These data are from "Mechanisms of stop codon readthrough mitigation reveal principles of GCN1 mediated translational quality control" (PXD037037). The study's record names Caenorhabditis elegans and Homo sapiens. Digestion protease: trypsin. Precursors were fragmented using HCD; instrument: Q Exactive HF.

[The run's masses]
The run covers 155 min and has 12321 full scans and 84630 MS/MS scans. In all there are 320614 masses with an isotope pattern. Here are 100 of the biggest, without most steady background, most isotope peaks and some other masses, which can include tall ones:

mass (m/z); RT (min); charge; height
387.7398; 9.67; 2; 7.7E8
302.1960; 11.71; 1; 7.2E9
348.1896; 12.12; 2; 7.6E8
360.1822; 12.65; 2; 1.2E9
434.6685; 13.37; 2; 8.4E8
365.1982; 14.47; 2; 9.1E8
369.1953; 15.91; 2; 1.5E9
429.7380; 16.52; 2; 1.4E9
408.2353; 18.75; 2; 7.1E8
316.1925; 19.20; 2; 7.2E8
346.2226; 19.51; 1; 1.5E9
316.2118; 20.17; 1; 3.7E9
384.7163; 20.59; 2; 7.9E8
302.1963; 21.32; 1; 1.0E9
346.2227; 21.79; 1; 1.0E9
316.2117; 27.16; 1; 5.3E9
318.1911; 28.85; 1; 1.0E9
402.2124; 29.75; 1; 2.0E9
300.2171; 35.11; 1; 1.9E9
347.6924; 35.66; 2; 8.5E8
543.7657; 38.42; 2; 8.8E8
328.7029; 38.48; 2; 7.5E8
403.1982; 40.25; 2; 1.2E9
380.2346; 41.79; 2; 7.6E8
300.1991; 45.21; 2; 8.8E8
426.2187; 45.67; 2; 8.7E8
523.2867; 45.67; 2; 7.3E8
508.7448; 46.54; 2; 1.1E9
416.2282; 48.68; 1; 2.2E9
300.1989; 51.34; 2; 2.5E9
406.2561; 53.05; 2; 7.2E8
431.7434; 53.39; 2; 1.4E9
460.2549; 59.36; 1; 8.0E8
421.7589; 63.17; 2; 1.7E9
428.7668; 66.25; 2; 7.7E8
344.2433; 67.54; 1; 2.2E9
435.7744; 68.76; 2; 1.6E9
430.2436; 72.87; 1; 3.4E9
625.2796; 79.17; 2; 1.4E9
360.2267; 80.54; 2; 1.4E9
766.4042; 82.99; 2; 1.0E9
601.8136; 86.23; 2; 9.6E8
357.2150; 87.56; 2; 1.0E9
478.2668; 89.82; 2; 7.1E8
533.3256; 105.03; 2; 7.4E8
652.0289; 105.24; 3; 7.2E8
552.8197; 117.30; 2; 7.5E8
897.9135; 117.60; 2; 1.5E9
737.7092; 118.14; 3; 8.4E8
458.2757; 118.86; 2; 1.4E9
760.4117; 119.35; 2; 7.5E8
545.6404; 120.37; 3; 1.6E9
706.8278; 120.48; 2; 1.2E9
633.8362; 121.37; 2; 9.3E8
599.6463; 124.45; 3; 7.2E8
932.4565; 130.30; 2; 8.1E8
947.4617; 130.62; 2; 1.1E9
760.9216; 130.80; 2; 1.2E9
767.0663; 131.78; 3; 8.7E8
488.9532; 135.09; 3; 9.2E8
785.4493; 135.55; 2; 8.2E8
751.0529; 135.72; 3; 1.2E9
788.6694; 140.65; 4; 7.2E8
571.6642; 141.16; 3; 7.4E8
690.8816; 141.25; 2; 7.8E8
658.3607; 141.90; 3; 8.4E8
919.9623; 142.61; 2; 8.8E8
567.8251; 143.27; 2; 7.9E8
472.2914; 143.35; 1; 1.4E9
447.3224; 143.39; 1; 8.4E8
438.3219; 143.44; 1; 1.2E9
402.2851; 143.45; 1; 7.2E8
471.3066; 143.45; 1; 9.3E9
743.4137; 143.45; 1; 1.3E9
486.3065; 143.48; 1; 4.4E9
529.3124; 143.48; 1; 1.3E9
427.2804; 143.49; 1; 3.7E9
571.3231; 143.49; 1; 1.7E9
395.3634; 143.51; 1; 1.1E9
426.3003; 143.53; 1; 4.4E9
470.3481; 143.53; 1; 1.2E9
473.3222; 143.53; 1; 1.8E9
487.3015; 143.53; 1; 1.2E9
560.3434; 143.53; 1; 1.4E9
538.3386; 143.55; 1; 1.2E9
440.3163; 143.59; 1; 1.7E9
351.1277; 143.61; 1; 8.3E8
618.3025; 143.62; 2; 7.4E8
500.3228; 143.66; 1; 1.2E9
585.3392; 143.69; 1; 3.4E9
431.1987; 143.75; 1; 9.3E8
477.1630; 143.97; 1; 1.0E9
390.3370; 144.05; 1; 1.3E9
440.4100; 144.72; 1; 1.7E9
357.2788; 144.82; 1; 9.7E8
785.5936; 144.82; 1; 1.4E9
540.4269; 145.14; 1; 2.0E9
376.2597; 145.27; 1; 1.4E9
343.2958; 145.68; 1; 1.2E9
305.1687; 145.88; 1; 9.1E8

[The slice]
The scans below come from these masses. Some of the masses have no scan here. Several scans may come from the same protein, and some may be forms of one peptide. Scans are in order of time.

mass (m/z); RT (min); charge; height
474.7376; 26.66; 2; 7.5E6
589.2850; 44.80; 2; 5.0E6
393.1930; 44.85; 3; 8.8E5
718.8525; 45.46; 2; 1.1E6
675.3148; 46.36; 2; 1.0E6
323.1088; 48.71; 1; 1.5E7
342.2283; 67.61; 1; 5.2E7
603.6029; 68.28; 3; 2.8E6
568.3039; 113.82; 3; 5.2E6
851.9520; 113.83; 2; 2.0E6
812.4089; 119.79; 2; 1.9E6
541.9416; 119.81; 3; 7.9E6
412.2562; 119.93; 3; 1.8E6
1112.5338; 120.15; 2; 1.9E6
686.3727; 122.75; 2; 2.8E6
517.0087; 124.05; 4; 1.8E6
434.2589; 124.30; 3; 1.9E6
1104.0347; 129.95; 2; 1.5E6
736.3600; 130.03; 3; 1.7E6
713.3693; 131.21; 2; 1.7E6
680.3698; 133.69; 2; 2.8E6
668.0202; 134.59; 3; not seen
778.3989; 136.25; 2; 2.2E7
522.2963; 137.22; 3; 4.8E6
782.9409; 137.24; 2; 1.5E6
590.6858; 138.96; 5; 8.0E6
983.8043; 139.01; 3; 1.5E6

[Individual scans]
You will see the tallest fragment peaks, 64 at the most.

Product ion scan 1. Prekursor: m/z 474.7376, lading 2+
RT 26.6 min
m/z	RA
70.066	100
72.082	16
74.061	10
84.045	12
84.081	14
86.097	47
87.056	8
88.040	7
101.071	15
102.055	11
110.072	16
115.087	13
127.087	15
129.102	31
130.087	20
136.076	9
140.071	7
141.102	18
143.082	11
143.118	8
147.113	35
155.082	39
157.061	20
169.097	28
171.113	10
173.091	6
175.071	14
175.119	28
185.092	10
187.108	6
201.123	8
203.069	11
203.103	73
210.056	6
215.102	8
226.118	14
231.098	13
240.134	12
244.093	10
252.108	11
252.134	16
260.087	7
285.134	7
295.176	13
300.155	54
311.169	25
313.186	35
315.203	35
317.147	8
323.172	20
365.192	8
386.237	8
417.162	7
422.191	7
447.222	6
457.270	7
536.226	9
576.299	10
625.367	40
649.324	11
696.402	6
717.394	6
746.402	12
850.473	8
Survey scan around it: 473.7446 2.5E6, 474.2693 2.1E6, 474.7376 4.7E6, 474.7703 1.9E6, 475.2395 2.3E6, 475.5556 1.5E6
Ion assignments: 147.113 y1 +K, 576.299 y5, 746.402 y7 +GL, 203.069 b2 +SD, 260.087 b3 +G, 129.102 y1-H2O, 130.087 y1-NH3, 315.203 y3-H2O, 365.192 y7-NH3++, 175.071 a2, 72.082 imm. V, 84.045 imm. Q-NH3, 84.081 imm. K-NH3, 86.097 imm. L/I, 88.040 imm. D, 101.071 imm. Q
Best match: SDGLDQSVK, probability 98%
Source protein: Ubiquinol-cytochrome c chaperone domain-containing protein (C35D10.5, Q18485)

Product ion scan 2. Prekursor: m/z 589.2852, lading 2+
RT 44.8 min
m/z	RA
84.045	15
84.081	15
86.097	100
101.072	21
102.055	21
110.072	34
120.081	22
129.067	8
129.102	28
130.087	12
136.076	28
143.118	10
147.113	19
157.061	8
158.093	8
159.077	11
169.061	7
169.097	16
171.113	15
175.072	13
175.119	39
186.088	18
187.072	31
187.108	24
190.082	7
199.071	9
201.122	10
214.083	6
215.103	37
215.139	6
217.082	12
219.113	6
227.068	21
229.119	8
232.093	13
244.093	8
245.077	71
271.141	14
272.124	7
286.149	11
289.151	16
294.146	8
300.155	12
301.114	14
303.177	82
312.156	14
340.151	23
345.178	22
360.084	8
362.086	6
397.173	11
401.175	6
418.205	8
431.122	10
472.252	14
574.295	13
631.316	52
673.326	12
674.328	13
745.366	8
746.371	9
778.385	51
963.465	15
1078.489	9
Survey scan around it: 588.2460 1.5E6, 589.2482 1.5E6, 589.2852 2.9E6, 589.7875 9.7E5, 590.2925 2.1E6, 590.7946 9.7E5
Ion assignments: 175.119 y1 +R, 303.177 y2 +Q, 418.205 y3 +D, 574.295 y5 +GV, 631.316 y6 +G, 778.385 y7 +F, 963.465 y9 +GQ, 1078.489 y10 +D, 215.103 b2 +VD, 272.124 b3 +G, 158.093 y1-NH3, 286.149 y2-NH3, 401.175 y3-NH3, 187.108 a2, 301.114 internal DGQ, 84.045 imm. Q-NH3, 101.072 imm. Q, 120.081 imm. F
Best match: VDGQFGGVDQR, probability 99%
Source protein: Tyrosine--tRNA ligase (yars-1, G5ED95)

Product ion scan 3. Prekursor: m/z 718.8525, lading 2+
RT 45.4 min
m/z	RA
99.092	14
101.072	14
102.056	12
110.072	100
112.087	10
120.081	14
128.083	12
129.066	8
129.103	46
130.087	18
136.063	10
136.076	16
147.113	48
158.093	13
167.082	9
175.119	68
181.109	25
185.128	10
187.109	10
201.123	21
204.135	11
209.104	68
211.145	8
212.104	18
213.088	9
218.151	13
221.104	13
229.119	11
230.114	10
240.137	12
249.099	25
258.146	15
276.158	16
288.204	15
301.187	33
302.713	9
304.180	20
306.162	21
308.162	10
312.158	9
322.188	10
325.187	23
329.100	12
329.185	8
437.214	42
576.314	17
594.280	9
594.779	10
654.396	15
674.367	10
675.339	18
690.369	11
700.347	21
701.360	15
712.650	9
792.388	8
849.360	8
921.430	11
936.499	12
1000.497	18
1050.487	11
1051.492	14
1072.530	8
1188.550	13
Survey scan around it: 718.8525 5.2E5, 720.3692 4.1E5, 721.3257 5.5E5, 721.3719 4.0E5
Ion assignments: 147.113 y1 +K, 204.135 y2 +G, 301.187 y3 +P, 1000.497 y9, 209.104 b2 +HA, 322.188 b3 +L, 437.214 b4 +D, 129.103 y1-H2O, 130.087 y1-NH3, 187.109 y2-NH3, 304.180 b3-H2O, 181.109 a2, 110.072 imm. H
Best match: HALDPNNIM[+15.9949]NPGK, probability 99%
Source protein: D-lactate dehydrogenase (cytochrome) (CELE_F32D8.12, Q8I4K2)

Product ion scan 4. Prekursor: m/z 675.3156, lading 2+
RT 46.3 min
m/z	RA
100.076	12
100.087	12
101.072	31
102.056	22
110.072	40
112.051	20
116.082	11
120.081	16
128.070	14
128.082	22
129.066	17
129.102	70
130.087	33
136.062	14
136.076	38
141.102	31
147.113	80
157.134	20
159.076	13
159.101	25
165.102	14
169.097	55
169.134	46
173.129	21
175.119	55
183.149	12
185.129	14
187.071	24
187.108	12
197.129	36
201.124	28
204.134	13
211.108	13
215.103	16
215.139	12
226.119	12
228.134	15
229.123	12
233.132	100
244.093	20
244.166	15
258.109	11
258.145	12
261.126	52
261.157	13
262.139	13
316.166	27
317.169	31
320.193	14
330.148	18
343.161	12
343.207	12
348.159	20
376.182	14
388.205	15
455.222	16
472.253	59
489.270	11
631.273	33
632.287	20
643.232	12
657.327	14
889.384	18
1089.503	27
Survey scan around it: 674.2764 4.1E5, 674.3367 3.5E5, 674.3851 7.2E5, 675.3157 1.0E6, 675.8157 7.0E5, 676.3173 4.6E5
Ion assignments: 147.113 y1 +K, 261.157 y2 +N, 472.253 y4 +PN, 632.287 y5 +C[+57.0215], 889.384 y7 +EQ, 1089.503 y9 +SI, 261.126 b2 +M[+15.9949]L, 348.159 b3 +S, 129.102 y1-H2O, 130.087 y1-NH3, 455.222 y4-NH3, 197.129 b2-CH4SO, 330.148 b3-H2O, 233.132 a2, 101.072 imm. Q, 102.056 imm. E
Best match: M[+15.9949]LSIEQC[+57.0215]PNNK, probability 99%
Source protein: T-complex protein 1 subunit epsilon (cct-5, P47209)

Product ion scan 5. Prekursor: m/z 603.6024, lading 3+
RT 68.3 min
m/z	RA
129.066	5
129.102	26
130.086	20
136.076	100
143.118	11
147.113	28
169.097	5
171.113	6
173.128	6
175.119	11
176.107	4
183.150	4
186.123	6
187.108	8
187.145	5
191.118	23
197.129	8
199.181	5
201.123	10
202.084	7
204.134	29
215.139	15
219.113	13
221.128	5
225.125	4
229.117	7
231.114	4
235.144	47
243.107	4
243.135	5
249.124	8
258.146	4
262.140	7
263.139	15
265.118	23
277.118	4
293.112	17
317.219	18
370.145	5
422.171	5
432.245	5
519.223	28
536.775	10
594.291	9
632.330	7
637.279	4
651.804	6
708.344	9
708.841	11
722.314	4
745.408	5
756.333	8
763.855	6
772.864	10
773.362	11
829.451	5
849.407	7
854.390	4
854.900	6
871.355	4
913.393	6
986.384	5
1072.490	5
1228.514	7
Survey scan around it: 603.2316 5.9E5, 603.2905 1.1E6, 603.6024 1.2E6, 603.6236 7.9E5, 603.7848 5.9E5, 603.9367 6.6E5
Ion assignments: 147.113 y1 +K, 262.140 y2 +D, 422.171 y3 +C[+57.0215], 519.223 y4 +P, 722.314 y12++, 219.113 b2 +FA, 129.102 y1-H2O, 130.086 y1-NH3, 637.279 b11-NH3++, 191.118 a2
Best match: FAFTETNHENVPC[+57.0215]DK, probability 90%
Source protein: N-acyl-phosphatidylethanolamine-hydrolyzing phospholipase D 2 (nape-2, Q965X9)

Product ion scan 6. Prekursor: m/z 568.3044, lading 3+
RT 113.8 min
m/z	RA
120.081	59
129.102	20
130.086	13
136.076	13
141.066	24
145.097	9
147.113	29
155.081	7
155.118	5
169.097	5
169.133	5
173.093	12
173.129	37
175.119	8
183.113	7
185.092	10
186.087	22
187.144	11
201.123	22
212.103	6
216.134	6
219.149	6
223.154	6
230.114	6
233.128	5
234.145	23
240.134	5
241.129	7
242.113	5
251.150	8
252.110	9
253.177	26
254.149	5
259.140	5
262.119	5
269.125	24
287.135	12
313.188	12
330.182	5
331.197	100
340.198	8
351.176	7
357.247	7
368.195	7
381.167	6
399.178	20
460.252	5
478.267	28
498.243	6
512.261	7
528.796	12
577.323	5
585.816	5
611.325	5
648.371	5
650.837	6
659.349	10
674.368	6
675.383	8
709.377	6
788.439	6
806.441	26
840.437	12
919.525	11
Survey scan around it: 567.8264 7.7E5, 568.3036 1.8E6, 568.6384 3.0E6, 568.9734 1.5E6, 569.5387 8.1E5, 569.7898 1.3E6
Ion assignments: 147.113 y1 +K, 234.145 y2 +S, 331.197 y3 +P, 478.267 y4 +F, 648.371 y6 +AV, 806.441 y8 +GT, 919.525 y9 +L, 528.796 y10++ +H, 585.816 y11++ +N, 659.349 y12++ +F, 186.087 b3 +GGA, 287.135 b4 +T, 129.102 y1-H2O, 130.086 y1-NH3, 216.134 y2-H2O, 313.188 y3-H2O, 460.252 y4-H2O, 650.837 y12-NH3++, 269.125 b4-H2O, 368.195 b5-H2O, 259.140 a4, 145.097 internal AT-CO, 155.081 internal AT-H2O, 173.093 internal AT, 173.129 internal TV-CO, 183.113 internal TV-H2O, 185.092 internal PS, 201.123 internal TV, 212.103 internal GAT-H2O, 223.154 internal HL-CO, 230.114 internal GAT, 251.150 internal HL, 252.110 internal NH, 262.119 internal FN, 399.178 internal FNH, 498.243 internal VFNH, 512.261 internal FNHL, 120.081 imm. F
Best match: GGATVFNHLGTAVFPSK, probability 99%
Source protein: Prolyl 4-hydroxylase subunit alpha-2 (phy-2, Q20065)

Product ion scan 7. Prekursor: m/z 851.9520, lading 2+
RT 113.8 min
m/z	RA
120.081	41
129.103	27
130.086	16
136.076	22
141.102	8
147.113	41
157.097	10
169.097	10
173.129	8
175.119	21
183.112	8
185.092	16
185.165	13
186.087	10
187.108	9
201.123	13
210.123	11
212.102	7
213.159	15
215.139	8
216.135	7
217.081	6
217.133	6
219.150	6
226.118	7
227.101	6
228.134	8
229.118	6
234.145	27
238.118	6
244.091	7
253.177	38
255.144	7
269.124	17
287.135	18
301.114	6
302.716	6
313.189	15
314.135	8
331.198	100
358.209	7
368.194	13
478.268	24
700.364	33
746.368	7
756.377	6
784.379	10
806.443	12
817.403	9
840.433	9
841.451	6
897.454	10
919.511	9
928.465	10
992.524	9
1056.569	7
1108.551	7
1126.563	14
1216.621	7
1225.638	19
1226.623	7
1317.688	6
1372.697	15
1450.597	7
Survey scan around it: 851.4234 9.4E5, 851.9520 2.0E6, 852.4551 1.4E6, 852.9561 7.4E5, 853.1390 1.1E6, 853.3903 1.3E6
Same neutral mass as scan 6, at another charge and at about the same time. Recurring here: that scan's b3, b4, y1, y2, y3, y4, y8 and y9.
Ion assignments: 147.113 y1 +K, 234.145 y2 +S, 331.198 y3 +P, 478.268 y4 +F, 806.443 y8, 919.511 y9 +L, 1056.569 y10 +H, 1317.688 y12 +FN, 186.087 b3 +GGA, 287.135 b4 +T, 784.379 b8, 897.454 b9 +L, 1126.563 b12 +GTA, 1225.638 b13 +V, 1372.697 b14 +F, 129.103 y1-H2O, 130.086 y1-NH3, 216.135 y2-H2O, 313.189 y3-H2O, 700.364 y13-NH3++, 269.124 b4-H2O, 368.194 b5-H2O, 1108.551 b12-H2O, 756.377 a8, 157.097 internal PS-CO, 173.129 internal TV-CO, 183.112 internal TV-H2O, 185.092 internal PS, 201.123 internal TV, 120.081 imm. F
Best match: GGATVFNHLGTAVFPSK, probability 99%
Source protein: Prolyl 4-hydroxylase subunit alpha-2 (phy-2, Q20065)

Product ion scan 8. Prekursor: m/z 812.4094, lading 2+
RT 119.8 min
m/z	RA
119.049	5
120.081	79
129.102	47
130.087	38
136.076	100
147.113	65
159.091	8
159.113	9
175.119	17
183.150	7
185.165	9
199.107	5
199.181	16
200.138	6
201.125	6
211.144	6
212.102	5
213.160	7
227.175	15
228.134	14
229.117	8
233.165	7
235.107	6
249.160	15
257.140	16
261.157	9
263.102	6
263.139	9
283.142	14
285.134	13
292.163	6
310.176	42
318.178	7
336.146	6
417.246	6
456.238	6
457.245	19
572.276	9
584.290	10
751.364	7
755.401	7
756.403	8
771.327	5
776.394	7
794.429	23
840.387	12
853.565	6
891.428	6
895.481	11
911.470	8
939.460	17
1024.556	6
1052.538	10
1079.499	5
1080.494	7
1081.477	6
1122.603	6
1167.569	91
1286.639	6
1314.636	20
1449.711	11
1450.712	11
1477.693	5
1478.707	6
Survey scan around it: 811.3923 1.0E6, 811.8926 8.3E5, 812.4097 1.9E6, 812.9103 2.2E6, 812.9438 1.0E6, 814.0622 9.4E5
Ion assignments: 147.113 y1 +K, 310.176 y2 +Y, 457.245 y3 +F, 572.276 y4 +D, 840.387 b6, 939.460 b7 +V, 1052.538 b8 +L, 1167.569 b9 +D, 584.290 b9++, 1314.636 b10 +F, 1477.693 b11 +Y, 129.102 y1-H2O, 130.087 y1-NH3, 249.160 a2, 1286.639 a10, 1449.711 a11, 185.165 internal VL-CO, 201.125 internal LD-CO, 213.160 internal VL, 229.117 internal LD, 235.107 internal DF-CO, 263.102 internal DF, 263.139 internal YV, 120.081 imm. F, 136.076 imm. Y, 1450.712 a11 isotope, 1478.707 b11 isotope
Best match: YLDREYVLDFYK, probability 99%
Source protein: Tyrosine--tRNA ligase (yars-1, G5ED95)

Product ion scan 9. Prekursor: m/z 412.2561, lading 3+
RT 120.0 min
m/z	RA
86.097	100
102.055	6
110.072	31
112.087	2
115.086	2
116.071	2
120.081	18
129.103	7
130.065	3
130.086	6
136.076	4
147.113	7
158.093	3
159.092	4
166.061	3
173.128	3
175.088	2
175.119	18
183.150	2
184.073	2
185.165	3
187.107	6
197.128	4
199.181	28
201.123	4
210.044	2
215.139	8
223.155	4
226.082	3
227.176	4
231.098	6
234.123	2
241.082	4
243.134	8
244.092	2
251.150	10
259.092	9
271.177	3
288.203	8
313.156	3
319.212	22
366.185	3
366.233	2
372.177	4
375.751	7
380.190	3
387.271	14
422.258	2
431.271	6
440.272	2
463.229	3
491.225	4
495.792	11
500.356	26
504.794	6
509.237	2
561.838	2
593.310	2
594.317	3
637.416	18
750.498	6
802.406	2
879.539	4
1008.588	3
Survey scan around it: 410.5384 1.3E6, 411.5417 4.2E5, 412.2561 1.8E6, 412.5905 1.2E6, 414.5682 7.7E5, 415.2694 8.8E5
Ion assignments: 175.119 y1 +R, 288.203 y2 +L, 387.271 y3 +V, 500.356 y4 +I, 637.416 y5 +H, 319.212 y5++, 750.498 y6 +L, 375.751 y6++, 879.539 y7 +E, 440.272 y7++, 1008.588 y8 +E, 504.794 y8++, 227.176 b2 +LI, 158.093 y1-NH3, 271.177 y2-NH3, 431.271 y7-H2O++, 495.792 y8-H2O++, 199.181 a2, 215.139 internal IE-CO, 223.155 internal LH-CO, 231.098 internal EE-CO, 241.082 internal EE-H2O, 243.134 internal IE, 251.150 internal LH, 259.092 internal EE, 372.177 internal IEE, 380.190 internal ELH, 509.237 internal EELH, 86.097 imm. L/I, 102.055 imm. E, 110.072 imm. H, 112.087 imm. R-NH3
Best match: LIEELHIVLR, probability 99%
Source protein: Inheritance of peroxisomes protein 1 (spg-20, O44735)

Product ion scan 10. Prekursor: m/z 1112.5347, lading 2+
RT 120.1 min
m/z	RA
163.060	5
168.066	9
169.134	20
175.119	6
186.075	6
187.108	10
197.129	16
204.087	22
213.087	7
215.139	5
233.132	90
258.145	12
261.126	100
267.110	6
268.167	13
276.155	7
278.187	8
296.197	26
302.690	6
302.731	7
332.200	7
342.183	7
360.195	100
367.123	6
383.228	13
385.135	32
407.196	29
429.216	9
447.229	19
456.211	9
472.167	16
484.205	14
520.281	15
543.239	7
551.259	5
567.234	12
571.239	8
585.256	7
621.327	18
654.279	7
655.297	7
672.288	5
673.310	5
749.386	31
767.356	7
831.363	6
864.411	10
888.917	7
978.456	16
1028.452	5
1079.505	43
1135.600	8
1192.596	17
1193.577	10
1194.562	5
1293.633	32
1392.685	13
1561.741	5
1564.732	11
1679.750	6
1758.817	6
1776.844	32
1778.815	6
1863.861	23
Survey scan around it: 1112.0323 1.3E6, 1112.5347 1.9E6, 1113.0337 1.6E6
Ion assignments: 276.155 y2 +EK, 407.196 y3 +M, 520.281 y4 +I, 621.327 y5 +T, 749.386 y7 +GA, 864.411 y8 +D, 978.456 y9 +N, 1079.505 y10 +T, 1192.596 y11 +I, 1293.633 y12 +T, 1776.844 y17, 888.917 y17++, 1863.861 y18 +S, 261.126 b2 +M[+15.9949]L, 360.195 b3 +V, 447.229 b4 +S, 831.363 b8, 258.145 y2-H2O, 1758.817 y17-H2O, 197.129 b2-CH4SO, 296.197 b3-CH4SO, 342.183 b3-H2O, 383.228 b4-CH4SO, 429.216 b4-H2O, 767.356 b8-CH4SO, 233.132 a2, 332.200 a3, 187.108 internal VS, 213.087 internal PD, 215.139 internal TI, 385.135 internal PDGD, 484.205 internal PDGDV
Best match: M[+15.9949]LVSPDGDVTITNDGATIMEK at M+1, probability 99%
Source protein: T-complex protein 1 subunit epsilon (cct-5, P47209)

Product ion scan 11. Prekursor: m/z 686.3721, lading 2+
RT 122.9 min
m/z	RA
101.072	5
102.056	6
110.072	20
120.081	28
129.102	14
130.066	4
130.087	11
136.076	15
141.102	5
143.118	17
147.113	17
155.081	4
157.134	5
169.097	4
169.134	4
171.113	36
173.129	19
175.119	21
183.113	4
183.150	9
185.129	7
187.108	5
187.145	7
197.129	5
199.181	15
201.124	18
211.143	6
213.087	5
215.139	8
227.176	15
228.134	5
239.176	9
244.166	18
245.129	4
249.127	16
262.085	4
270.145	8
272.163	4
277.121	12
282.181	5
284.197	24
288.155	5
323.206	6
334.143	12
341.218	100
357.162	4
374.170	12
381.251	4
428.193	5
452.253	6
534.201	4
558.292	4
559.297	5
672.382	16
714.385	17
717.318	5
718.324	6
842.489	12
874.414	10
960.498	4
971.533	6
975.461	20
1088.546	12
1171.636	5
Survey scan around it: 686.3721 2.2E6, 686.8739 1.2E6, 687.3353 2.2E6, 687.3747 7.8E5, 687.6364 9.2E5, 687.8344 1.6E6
Ion assignments: 147.113 y1 +K, 244.166 y2 +P, 341.218 y3 +P, 714.385 y6 +PFE, 874.414 y7 +C[+57.0215], 975.461 y8 +T, 1088.546 y9 +L, 171.113 b2 +VA, 284.197 b3 +I, 129.102 y1-H2O, 130.087 y1-NH3, 323.206 y3-H2O, 452.253 y4-H2O, 143.118 a2, 157.134 internal AI-CO, 185.129 internal AI, 187.145 internal LT-CO, 197.129 internal LT-H2O, 199.181 internal IL-CO, 215.139 internal LT, 227.176 internal IL, 245.129 internal PF, 262.085 internal TC[+57.0215], 277.121 internal FE, 374.170 internal PFE, 534.201 internal C[+57.0215]PFE, 102.056 imm. E, 120.081 imm. F
Best match: VAILTC[+57.0215]PFEPPK, probability 99%
Source protein: T-complex protein 1 subunit epsilon (cct-5, P47209)

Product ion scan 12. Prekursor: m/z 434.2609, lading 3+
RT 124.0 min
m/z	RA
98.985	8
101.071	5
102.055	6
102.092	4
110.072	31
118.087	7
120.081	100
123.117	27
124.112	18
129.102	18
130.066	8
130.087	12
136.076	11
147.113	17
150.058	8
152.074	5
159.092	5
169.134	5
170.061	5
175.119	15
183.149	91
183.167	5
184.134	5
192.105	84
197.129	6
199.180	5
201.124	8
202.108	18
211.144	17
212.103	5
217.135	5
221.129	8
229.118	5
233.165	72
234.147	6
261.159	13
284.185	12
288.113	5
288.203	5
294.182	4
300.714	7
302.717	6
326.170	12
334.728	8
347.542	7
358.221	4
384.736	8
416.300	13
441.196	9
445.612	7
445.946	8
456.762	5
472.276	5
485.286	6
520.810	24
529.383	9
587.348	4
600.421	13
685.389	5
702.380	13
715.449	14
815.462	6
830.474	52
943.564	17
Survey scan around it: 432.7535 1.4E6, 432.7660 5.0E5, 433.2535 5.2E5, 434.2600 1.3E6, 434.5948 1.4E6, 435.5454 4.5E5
Ion assignments: 147.113 y1 +K, 416.300 y3 +LR, 529.383 y4 +L, 600.421 y5 +A, 300.714 y5++, 715.449 y6 +D, 830.474 y7 +D, 943.564 y8 +I, 520.810 y9++ +P, 347.542 y9+++, 261.159 b2 +IF, 129.102 y1-H2O, 130.087 y1-NH3, 233.165 a2, 326.170 internal PID, 441.196 internal PIDD, 120.081 imm. F
Best match: IFPIDDALLRK, probability 99%
Source protein: Amidase domain-containing protein (faah-6, Q9U2I8)

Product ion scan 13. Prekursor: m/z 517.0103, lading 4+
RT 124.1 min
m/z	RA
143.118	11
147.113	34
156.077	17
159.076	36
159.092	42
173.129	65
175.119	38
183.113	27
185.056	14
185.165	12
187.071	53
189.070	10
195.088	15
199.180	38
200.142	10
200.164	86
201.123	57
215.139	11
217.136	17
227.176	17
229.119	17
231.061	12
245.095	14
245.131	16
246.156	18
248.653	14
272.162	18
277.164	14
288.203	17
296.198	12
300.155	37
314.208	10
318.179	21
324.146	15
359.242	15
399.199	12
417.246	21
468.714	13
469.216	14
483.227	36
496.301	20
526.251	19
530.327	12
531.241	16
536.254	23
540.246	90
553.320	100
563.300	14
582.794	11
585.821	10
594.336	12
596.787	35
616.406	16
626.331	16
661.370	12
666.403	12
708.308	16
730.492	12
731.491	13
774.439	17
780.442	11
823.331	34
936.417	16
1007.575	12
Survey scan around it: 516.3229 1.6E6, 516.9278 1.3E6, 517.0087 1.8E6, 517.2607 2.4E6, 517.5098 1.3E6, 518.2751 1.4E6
Ion assignments: 175.119 y1 +R, 246.156 y2 +A, 359.242 y3 +I, 496.301 y4 +H, 248.653 y4++, 553.320 y5 +G, 277.164 y5++, 666.403 y6 +I, 780.442 y7 +N, 1007.575 y9 +LN, 626.331 y11++ +PM[+15.9949], 229.119 b2 +ID, 594.336 y11-CH4SO++, 201.123 a2, 399.199 internal NNIG, 159.092 imm. W
Best match: IDDFWHPM[+15.9949]LNNIGHIAR, probability 99%
Source protein: Cell division cycle protein 16 homolog (emb-27, G5EG38)

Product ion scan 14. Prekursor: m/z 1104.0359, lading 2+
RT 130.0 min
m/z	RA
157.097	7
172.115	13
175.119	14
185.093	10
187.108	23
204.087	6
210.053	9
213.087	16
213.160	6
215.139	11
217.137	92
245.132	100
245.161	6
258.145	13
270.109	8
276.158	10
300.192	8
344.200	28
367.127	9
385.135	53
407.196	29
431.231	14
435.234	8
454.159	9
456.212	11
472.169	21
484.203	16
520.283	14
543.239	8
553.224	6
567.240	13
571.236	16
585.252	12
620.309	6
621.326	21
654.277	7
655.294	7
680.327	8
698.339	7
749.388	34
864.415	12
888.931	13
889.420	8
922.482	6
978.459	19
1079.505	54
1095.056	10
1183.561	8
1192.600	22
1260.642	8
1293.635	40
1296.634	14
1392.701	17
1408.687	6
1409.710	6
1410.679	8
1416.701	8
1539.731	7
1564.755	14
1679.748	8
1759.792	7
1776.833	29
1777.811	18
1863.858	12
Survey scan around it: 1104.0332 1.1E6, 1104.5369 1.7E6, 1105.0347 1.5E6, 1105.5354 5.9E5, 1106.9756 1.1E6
Ion assignments: 276.158 y2 +EK, 407.196 y3 +M, 520.283 y4 +I, 621.326 y5 +T, 749.388 y7 +GA, 864.415 y8 +D, 978.459 y9 +N, 1079.505 y10 +T, 1192.600 y11 +I, 1293.635 y12 +T, 1392.701 y13 +V, 1564.755 y15 +GD, 1776.833 y17 +PD, 888.931 y17++, 1863.858 y18 +S, 245.132 b2 +ML, 344.200 b3 +V, 431.231 b4 +S, 258.145 y2-H2O, 1759.792 y17-NH3, 217.137 a2, 157.097 internal SP-CO, 185.093 internal SP, 187.108 internal VS, 213.087 internal PD, 213.160 internal LV, 215.139 internal TI, 270.109 internal PDG, 300.192 internal LVS, 385.135 internal PDGD, 484.203 internal PDGDV, 585.252 internal PDGDVT
Best match: MLVSPDGDVTITNDGATIMEK, probability 99%
Source protein: T-complex protein 1 subunit epsilon (cct-5, P47209)

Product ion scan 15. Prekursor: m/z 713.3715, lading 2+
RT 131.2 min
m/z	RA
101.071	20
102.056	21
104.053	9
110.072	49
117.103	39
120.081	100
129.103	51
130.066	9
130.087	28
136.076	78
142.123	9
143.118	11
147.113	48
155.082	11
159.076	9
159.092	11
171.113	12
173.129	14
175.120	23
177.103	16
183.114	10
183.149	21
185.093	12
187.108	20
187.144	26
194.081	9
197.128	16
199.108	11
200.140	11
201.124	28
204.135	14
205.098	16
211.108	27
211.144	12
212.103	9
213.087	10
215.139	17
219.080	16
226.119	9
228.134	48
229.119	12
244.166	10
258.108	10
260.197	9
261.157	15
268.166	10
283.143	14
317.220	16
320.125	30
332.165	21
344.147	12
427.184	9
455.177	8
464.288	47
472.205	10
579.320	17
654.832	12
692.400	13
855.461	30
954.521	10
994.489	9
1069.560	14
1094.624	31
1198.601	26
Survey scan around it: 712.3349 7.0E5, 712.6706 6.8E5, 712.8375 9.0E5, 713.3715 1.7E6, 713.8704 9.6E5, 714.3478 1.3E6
Ion assignments: 147.113 y1 +K, 260.197 y2 +L, 317.220 y3 +G, 464.288 y4 +F, 579.320 y5 +D, 692.400 y6 +I, 855.461 y7 +Y, 1069.560 y9 +DV, 1198.601 y10 +E, 228.134 b2 +VQ, 472.205 b4 +ED, 129.103 y1-H2O, 130.087 y1-NH3, 654.832 y11-H2O++, 211.108 b2-NH3, 455.177 b4-NH3, 200.140 a2, 143.118 internal GL-CO, 171.113 internal GL, 177.103 internal FG-CO, 201.124 internal ID-CO, 205.098 internal FG, 229.119 internal ID, 258.108 internal QE, 320.125 internal DFG, 344.147 internal EDV, 101.071 imm. Q, 102.056 imm. E, 120.081 imm. F, 136.076 imm. Y
Best match: VQEDVYIDFGLK, probability 99%
Source protein: Mitochondrial Ribosomal Protein, Small (mrps-28, Q9XWP0)

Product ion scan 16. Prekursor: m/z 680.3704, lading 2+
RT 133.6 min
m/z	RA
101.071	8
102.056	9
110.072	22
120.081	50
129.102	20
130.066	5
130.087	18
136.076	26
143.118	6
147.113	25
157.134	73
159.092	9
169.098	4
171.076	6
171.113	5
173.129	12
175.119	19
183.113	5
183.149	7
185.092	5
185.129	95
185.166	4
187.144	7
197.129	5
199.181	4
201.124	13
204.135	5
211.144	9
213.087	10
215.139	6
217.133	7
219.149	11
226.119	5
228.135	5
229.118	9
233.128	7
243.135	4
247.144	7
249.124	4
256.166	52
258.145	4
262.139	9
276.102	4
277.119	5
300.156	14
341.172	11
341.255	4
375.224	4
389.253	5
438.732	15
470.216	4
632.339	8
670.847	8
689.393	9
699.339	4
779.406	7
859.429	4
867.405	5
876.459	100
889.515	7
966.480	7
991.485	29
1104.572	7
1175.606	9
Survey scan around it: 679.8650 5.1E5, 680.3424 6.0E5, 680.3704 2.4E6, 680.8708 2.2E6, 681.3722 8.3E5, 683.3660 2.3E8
Ion assignments: 175.119 y1 +R, 389.253 y3 +TI, 632.339 y5 +NE, 779.406 y6 +F, 876.459 y7 +P, 438.732 y7++, 991.485 y8 +D, 1104.572 y9 +I, 1175.606 y10 +A, 185.129 b2 +AL, 256.166 b3 +A, 859.429 y7-NH3, 157.134 a2, 185.092 internal DP-CO, 187.144 internal TI-CO, 197.129 internal TI-H2O, 201.124 internal ID-CO, 213.087 internal DP, 215.139 internal TI, 229.118 internal ID, 300.156 internal AID, 102.056 imm. E, 120.081 imm. F
Best match: ALAIDPFNETIR, probability 99%
Source protein: Cell division cycle protein 16 homolog (emb-27, G5EG38)

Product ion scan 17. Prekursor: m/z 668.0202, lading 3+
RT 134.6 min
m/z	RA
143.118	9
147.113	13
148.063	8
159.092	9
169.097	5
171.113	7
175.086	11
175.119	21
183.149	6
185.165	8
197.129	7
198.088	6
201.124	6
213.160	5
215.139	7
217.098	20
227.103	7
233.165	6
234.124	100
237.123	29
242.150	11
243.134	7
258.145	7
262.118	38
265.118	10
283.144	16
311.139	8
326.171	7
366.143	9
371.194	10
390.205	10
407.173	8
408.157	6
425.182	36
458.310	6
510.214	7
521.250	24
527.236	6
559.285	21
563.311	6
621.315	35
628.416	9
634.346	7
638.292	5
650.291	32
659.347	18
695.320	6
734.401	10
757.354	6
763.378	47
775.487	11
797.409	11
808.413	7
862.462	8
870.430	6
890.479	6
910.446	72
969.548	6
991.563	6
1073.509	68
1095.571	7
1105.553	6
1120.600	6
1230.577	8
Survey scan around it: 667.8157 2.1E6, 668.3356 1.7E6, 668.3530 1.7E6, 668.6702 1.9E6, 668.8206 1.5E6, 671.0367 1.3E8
Ion assignments: 147.113 y1 +K, 563.311 y5, 634.346 y6 +A, 797.409 y7 +Y, 1095.571 y10 +GLQ, 527.236 b4, 695.320 b6 +PA, 808.413 b7 +L, 390.205 y7-H2O++, 510.214 b4-NH3, 870.430 b16-NH3++
Best match: QHNFPALVGLQYATESVK, probability 90%
Source protein: ATP synthase mitochondrial F1 complex assembly factor 2 (CELE_Y116A8C.27, Q9U2U3)

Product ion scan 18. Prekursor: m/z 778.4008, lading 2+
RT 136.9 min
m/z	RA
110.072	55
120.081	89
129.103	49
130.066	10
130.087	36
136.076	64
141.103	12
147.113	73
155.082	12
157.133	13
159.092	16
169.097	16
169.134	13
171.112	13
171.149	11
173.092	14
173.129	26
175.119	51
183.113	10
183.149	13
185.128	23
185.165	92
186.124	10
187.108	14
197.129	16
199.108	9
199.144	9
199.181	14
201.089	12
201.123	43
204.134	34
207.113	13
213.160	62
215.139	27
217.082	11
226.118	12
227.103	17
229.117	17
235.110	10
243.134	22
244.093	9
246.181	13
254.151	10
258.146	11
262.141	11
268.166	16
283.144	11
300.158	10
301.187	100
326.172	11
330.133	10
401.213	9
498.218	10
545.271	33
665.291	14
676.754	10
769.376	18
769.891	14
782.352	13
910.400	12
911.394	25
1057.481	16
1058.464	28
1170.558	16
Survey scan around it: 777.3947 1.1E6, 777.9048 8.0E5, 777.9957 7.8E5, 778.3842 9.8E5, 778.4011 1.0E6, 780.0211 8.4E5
Ion assignments: 175.119 y1 +R, 401.213 y3 +PE, 910.400 y7, 1057.481 y8 +F, 1170.558 y9 +L, 185.128 b2 +IA, 268.166 b3-H2O, 157.133 a2, 769.376 precursor-NH3++, 120.081 imm. F, 136.076 imm. Y
Best match: IATVLFYMSQPER at M+1, probability 60%
Source protein: Prolyl 4-hydroxylase subunit alpha-2 (phy-2, Q20065), if the peptide is right

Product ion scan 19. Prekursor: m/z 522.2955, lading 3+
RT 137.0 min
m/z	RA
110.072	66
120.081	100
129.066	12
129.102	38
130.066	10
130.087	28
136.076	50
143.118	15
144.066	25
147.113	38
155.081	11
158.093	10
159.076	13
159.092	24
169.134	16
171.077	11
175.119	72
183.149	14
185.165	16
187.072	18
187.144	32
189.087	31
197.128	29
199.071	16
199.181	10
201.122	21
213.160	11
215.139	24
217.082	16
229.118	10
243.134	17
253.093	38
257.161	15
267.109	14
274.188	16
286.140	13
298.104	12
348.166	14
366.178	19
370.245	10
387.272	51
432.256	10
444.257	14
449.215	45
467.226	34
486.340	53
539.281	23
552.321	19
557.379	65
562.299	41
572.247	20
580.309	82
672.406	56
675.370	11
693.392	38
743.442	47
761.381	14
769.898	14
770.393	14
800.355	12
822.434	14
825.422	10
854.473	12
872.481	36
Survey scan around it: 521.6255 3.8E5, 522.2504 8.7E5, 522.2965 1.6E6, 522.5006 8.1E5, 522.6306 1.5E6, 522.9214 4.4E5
Ion assignments: 175.119 y1 +R, 274.188 y2 +V, 387.272 y3 +L, 486.340 y4 +V, 557.379 y5 +A, 672.406 y6 +D, 743.442 y7 +A, 872.481 y8 +E, 253.093 b2 +HD, 366.178 b3 +L, 467.226 b4 +T, 580.309 b5 +L, 693.392 b6 +L, 822.434 b7 +E, 158.093 y1-NH3, 257.161 y2-NH3, 370.245 y3-NH3, 854.473 y8-H2O, 348.166 b3-H2O, 449.215 b4-H2O, 562.299 b5-H2O, 159.076 internal AD-CO, 185.165 internal VL-CO, 187.072 internal AD, 187.144 internal LT-CO, 197.128 internal LT-H2O, 201.122 internal DL-CO, 213.160 internal VL, 215.139 internal LT, 229.118 internal DL, 243.134 internal LE, 286.140 internal DAV, 110.072 imm. H
Best match: HDLTLLEADAVLVR, probability 99%
Source protein: Mitochondrial Ribosomal Protein, Small (mrps-28, Q9XWP0)

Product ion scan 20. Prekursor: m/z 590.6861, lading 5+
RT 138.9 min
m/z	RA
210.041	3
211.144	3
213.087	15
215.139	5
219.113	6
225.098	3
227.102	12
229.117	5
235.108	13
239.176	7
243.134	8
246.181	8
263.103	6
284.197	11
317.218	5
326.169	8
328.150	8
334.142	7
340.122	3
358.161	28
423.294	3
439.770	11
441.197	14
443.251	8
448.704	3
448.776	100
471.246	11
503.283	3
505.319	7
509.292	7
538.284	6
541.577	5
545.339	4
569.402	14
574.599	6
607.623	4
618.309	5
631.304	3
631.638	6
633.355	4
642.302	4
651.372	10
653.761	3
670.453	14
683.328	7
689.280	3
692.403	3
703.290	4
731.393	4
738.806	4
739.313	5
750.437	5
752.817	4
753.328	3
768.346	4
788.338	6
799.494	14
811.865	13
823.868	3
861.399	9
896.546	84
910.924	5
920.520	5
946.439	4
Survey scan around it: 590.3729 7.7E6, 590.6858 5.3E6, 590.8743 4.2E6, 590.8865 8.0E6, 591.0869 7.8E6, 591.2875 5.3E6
Ion assignments: 246.181 y2 +VK, 317.218 y3 +A, 503.283 y5 +AD, 618.309 y6 +D, 731.393 y7 +L, 642.302 y11++, 768.346 y13++ +HD, 811.865 y14++ +S, 541.577 y14+++, 861.399 y15++ +V, 574.599 y15+++, 910.924 y16++ +V, 607.623 y16+++, 946.439 y17++ +A, 631.304 y17+++, 243.134 b2 +LE, 358.161 b3 +D, 471.246 b4 +L, 683.328 b6 +PD, 215.139 a2, 443.251 a4, 326.169 internal DLP, 334.142 internal DFA, 340.122 internal SHD, 441.197 internal DLPD, 631.638 y17+++ isotope
Best match: LEDLPDLDFAVVSHDHYDHLDADAVK, probability 99%
Source protein: N-acyl-phosphatidylethanolamine-hydrolyzing phospholipase D 2 (nape-2, Q965X9) (or a close relative)

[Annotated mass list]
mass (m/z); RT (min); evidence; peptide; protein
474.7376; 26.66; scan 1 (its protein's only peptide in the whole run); SDGLDQSVK; C35D10.5 (rests on one peptide)
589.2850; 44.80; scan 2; VDGQFGGVDQR; yars-1
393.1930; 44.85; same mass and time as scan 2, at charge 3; VDGQFGGVDQR; yars-1
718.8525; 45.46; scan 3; HALDPNNIM[+15.9949]NPGK; D-lactate dehydrogenase (cytochrome) (Q8I4K2)
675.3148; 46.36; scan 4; M[+15.9949]LSIEQC[+57.0215]PNNK; cct-5
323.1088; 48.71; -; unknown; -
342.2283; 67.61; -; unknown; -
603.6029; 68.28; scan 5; FAFTETNHENVPC[+57.0215]DK; nape-2
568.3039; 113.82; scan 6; GGATVFNHLGTAVFPSK; phy-2
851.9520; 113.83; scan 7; GGATVFNHLGTAVFPSK; phy-2
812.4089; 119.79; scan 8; YLDREYVLDFYK; yars-1
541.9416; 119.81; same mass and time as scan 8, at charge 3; YLDREYVLDFYK; yars-1
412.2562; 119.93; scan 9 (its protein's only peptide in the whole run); LIEELHIVLR; spg-20 (rests on one peptide)
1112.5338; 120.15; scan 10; M[+15.9949]LVSPDGDVTITNDGATIMEK at M+1; cct-5
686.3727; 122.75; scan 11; VAILTC[+57.0215]PFEPPK; cct-5
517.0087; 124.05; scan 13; IDDFWHPM[+15.9949]LNNIGHIAR; emb-27
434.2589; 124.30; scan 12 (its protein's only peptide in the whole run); IFPIDDALLRK; faah-6 (rests on one peptide)
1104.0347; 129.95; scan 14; MLVSPDGDVTITNDGATIMEK; cct-5
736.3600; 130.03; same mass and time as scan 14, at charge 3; MLVSPDGDVTITNDGATIMEK; cct-5
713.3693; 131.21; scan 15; VQEDVYIDFGLK; mrps-28
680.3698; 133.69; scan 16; ALAIDPFNETIR; emb-27
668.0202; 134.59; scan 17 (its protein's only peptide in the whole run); QHNFPALVGLQYATESVK; ATP synthase mitochondrial F1 complex assembly factor 2 (Q9U2U3) (rests on one peptide)
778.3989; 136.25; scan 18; IATVLFYMSQPER at M+1 (uncertain); phy-2, if the peptide is right
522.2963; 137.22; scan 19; HDLTLLEADAVLVR; mrps-28
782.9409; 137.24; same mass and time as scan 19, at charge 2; HDLTLLEADAVLVR; mrps-28
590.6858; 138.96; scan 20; LEDLPDLDFAVVSHDHYDHLDADAVK; nape-2 (or a close relative)
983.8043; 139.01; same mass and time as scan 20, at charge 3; LEDLPDLDFAVVSHDHYDHLDADAVK; nape-2 (or a close relative)

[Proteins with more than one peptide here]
- Scans 2 and 8: 2 peptides of Tyrosine--tRNA ligase (yars-1, G5ED95). These scans cover residues 190-200 and 496-507 of its 722 residues.
- Scans 4, 10, 11 and 14: 3 peptides of T-complex protein 1 subunit epsilon (cct-5, P47209). These scans cover residues 61-81, 247-258 and 370-380 of its 542 residues.
- Scans 5 and 20: 2 peptides of N-acyl-phosphatidylethanolamine-hydrolyzing phospholipase D 2 (nape-2, Q965X9). These scans cover residues 45-59 and 129-154 of its 355 residues. 1 of the peptides could also come from a close relative.
- Scans 13 and 16: 2 peptides of Cell division cycle protein 16 homolog (emb-27, G5EG38). These scans cover residues 490-506 and 555-566 of its 655 residues.
- Scans 15 and 19: 2 peptides of Mitochondrial Ribosomal Protein, Small (mrps-28, Q9XWP0). These scans cover residues 76-87 and 126-139 of its 172 residues.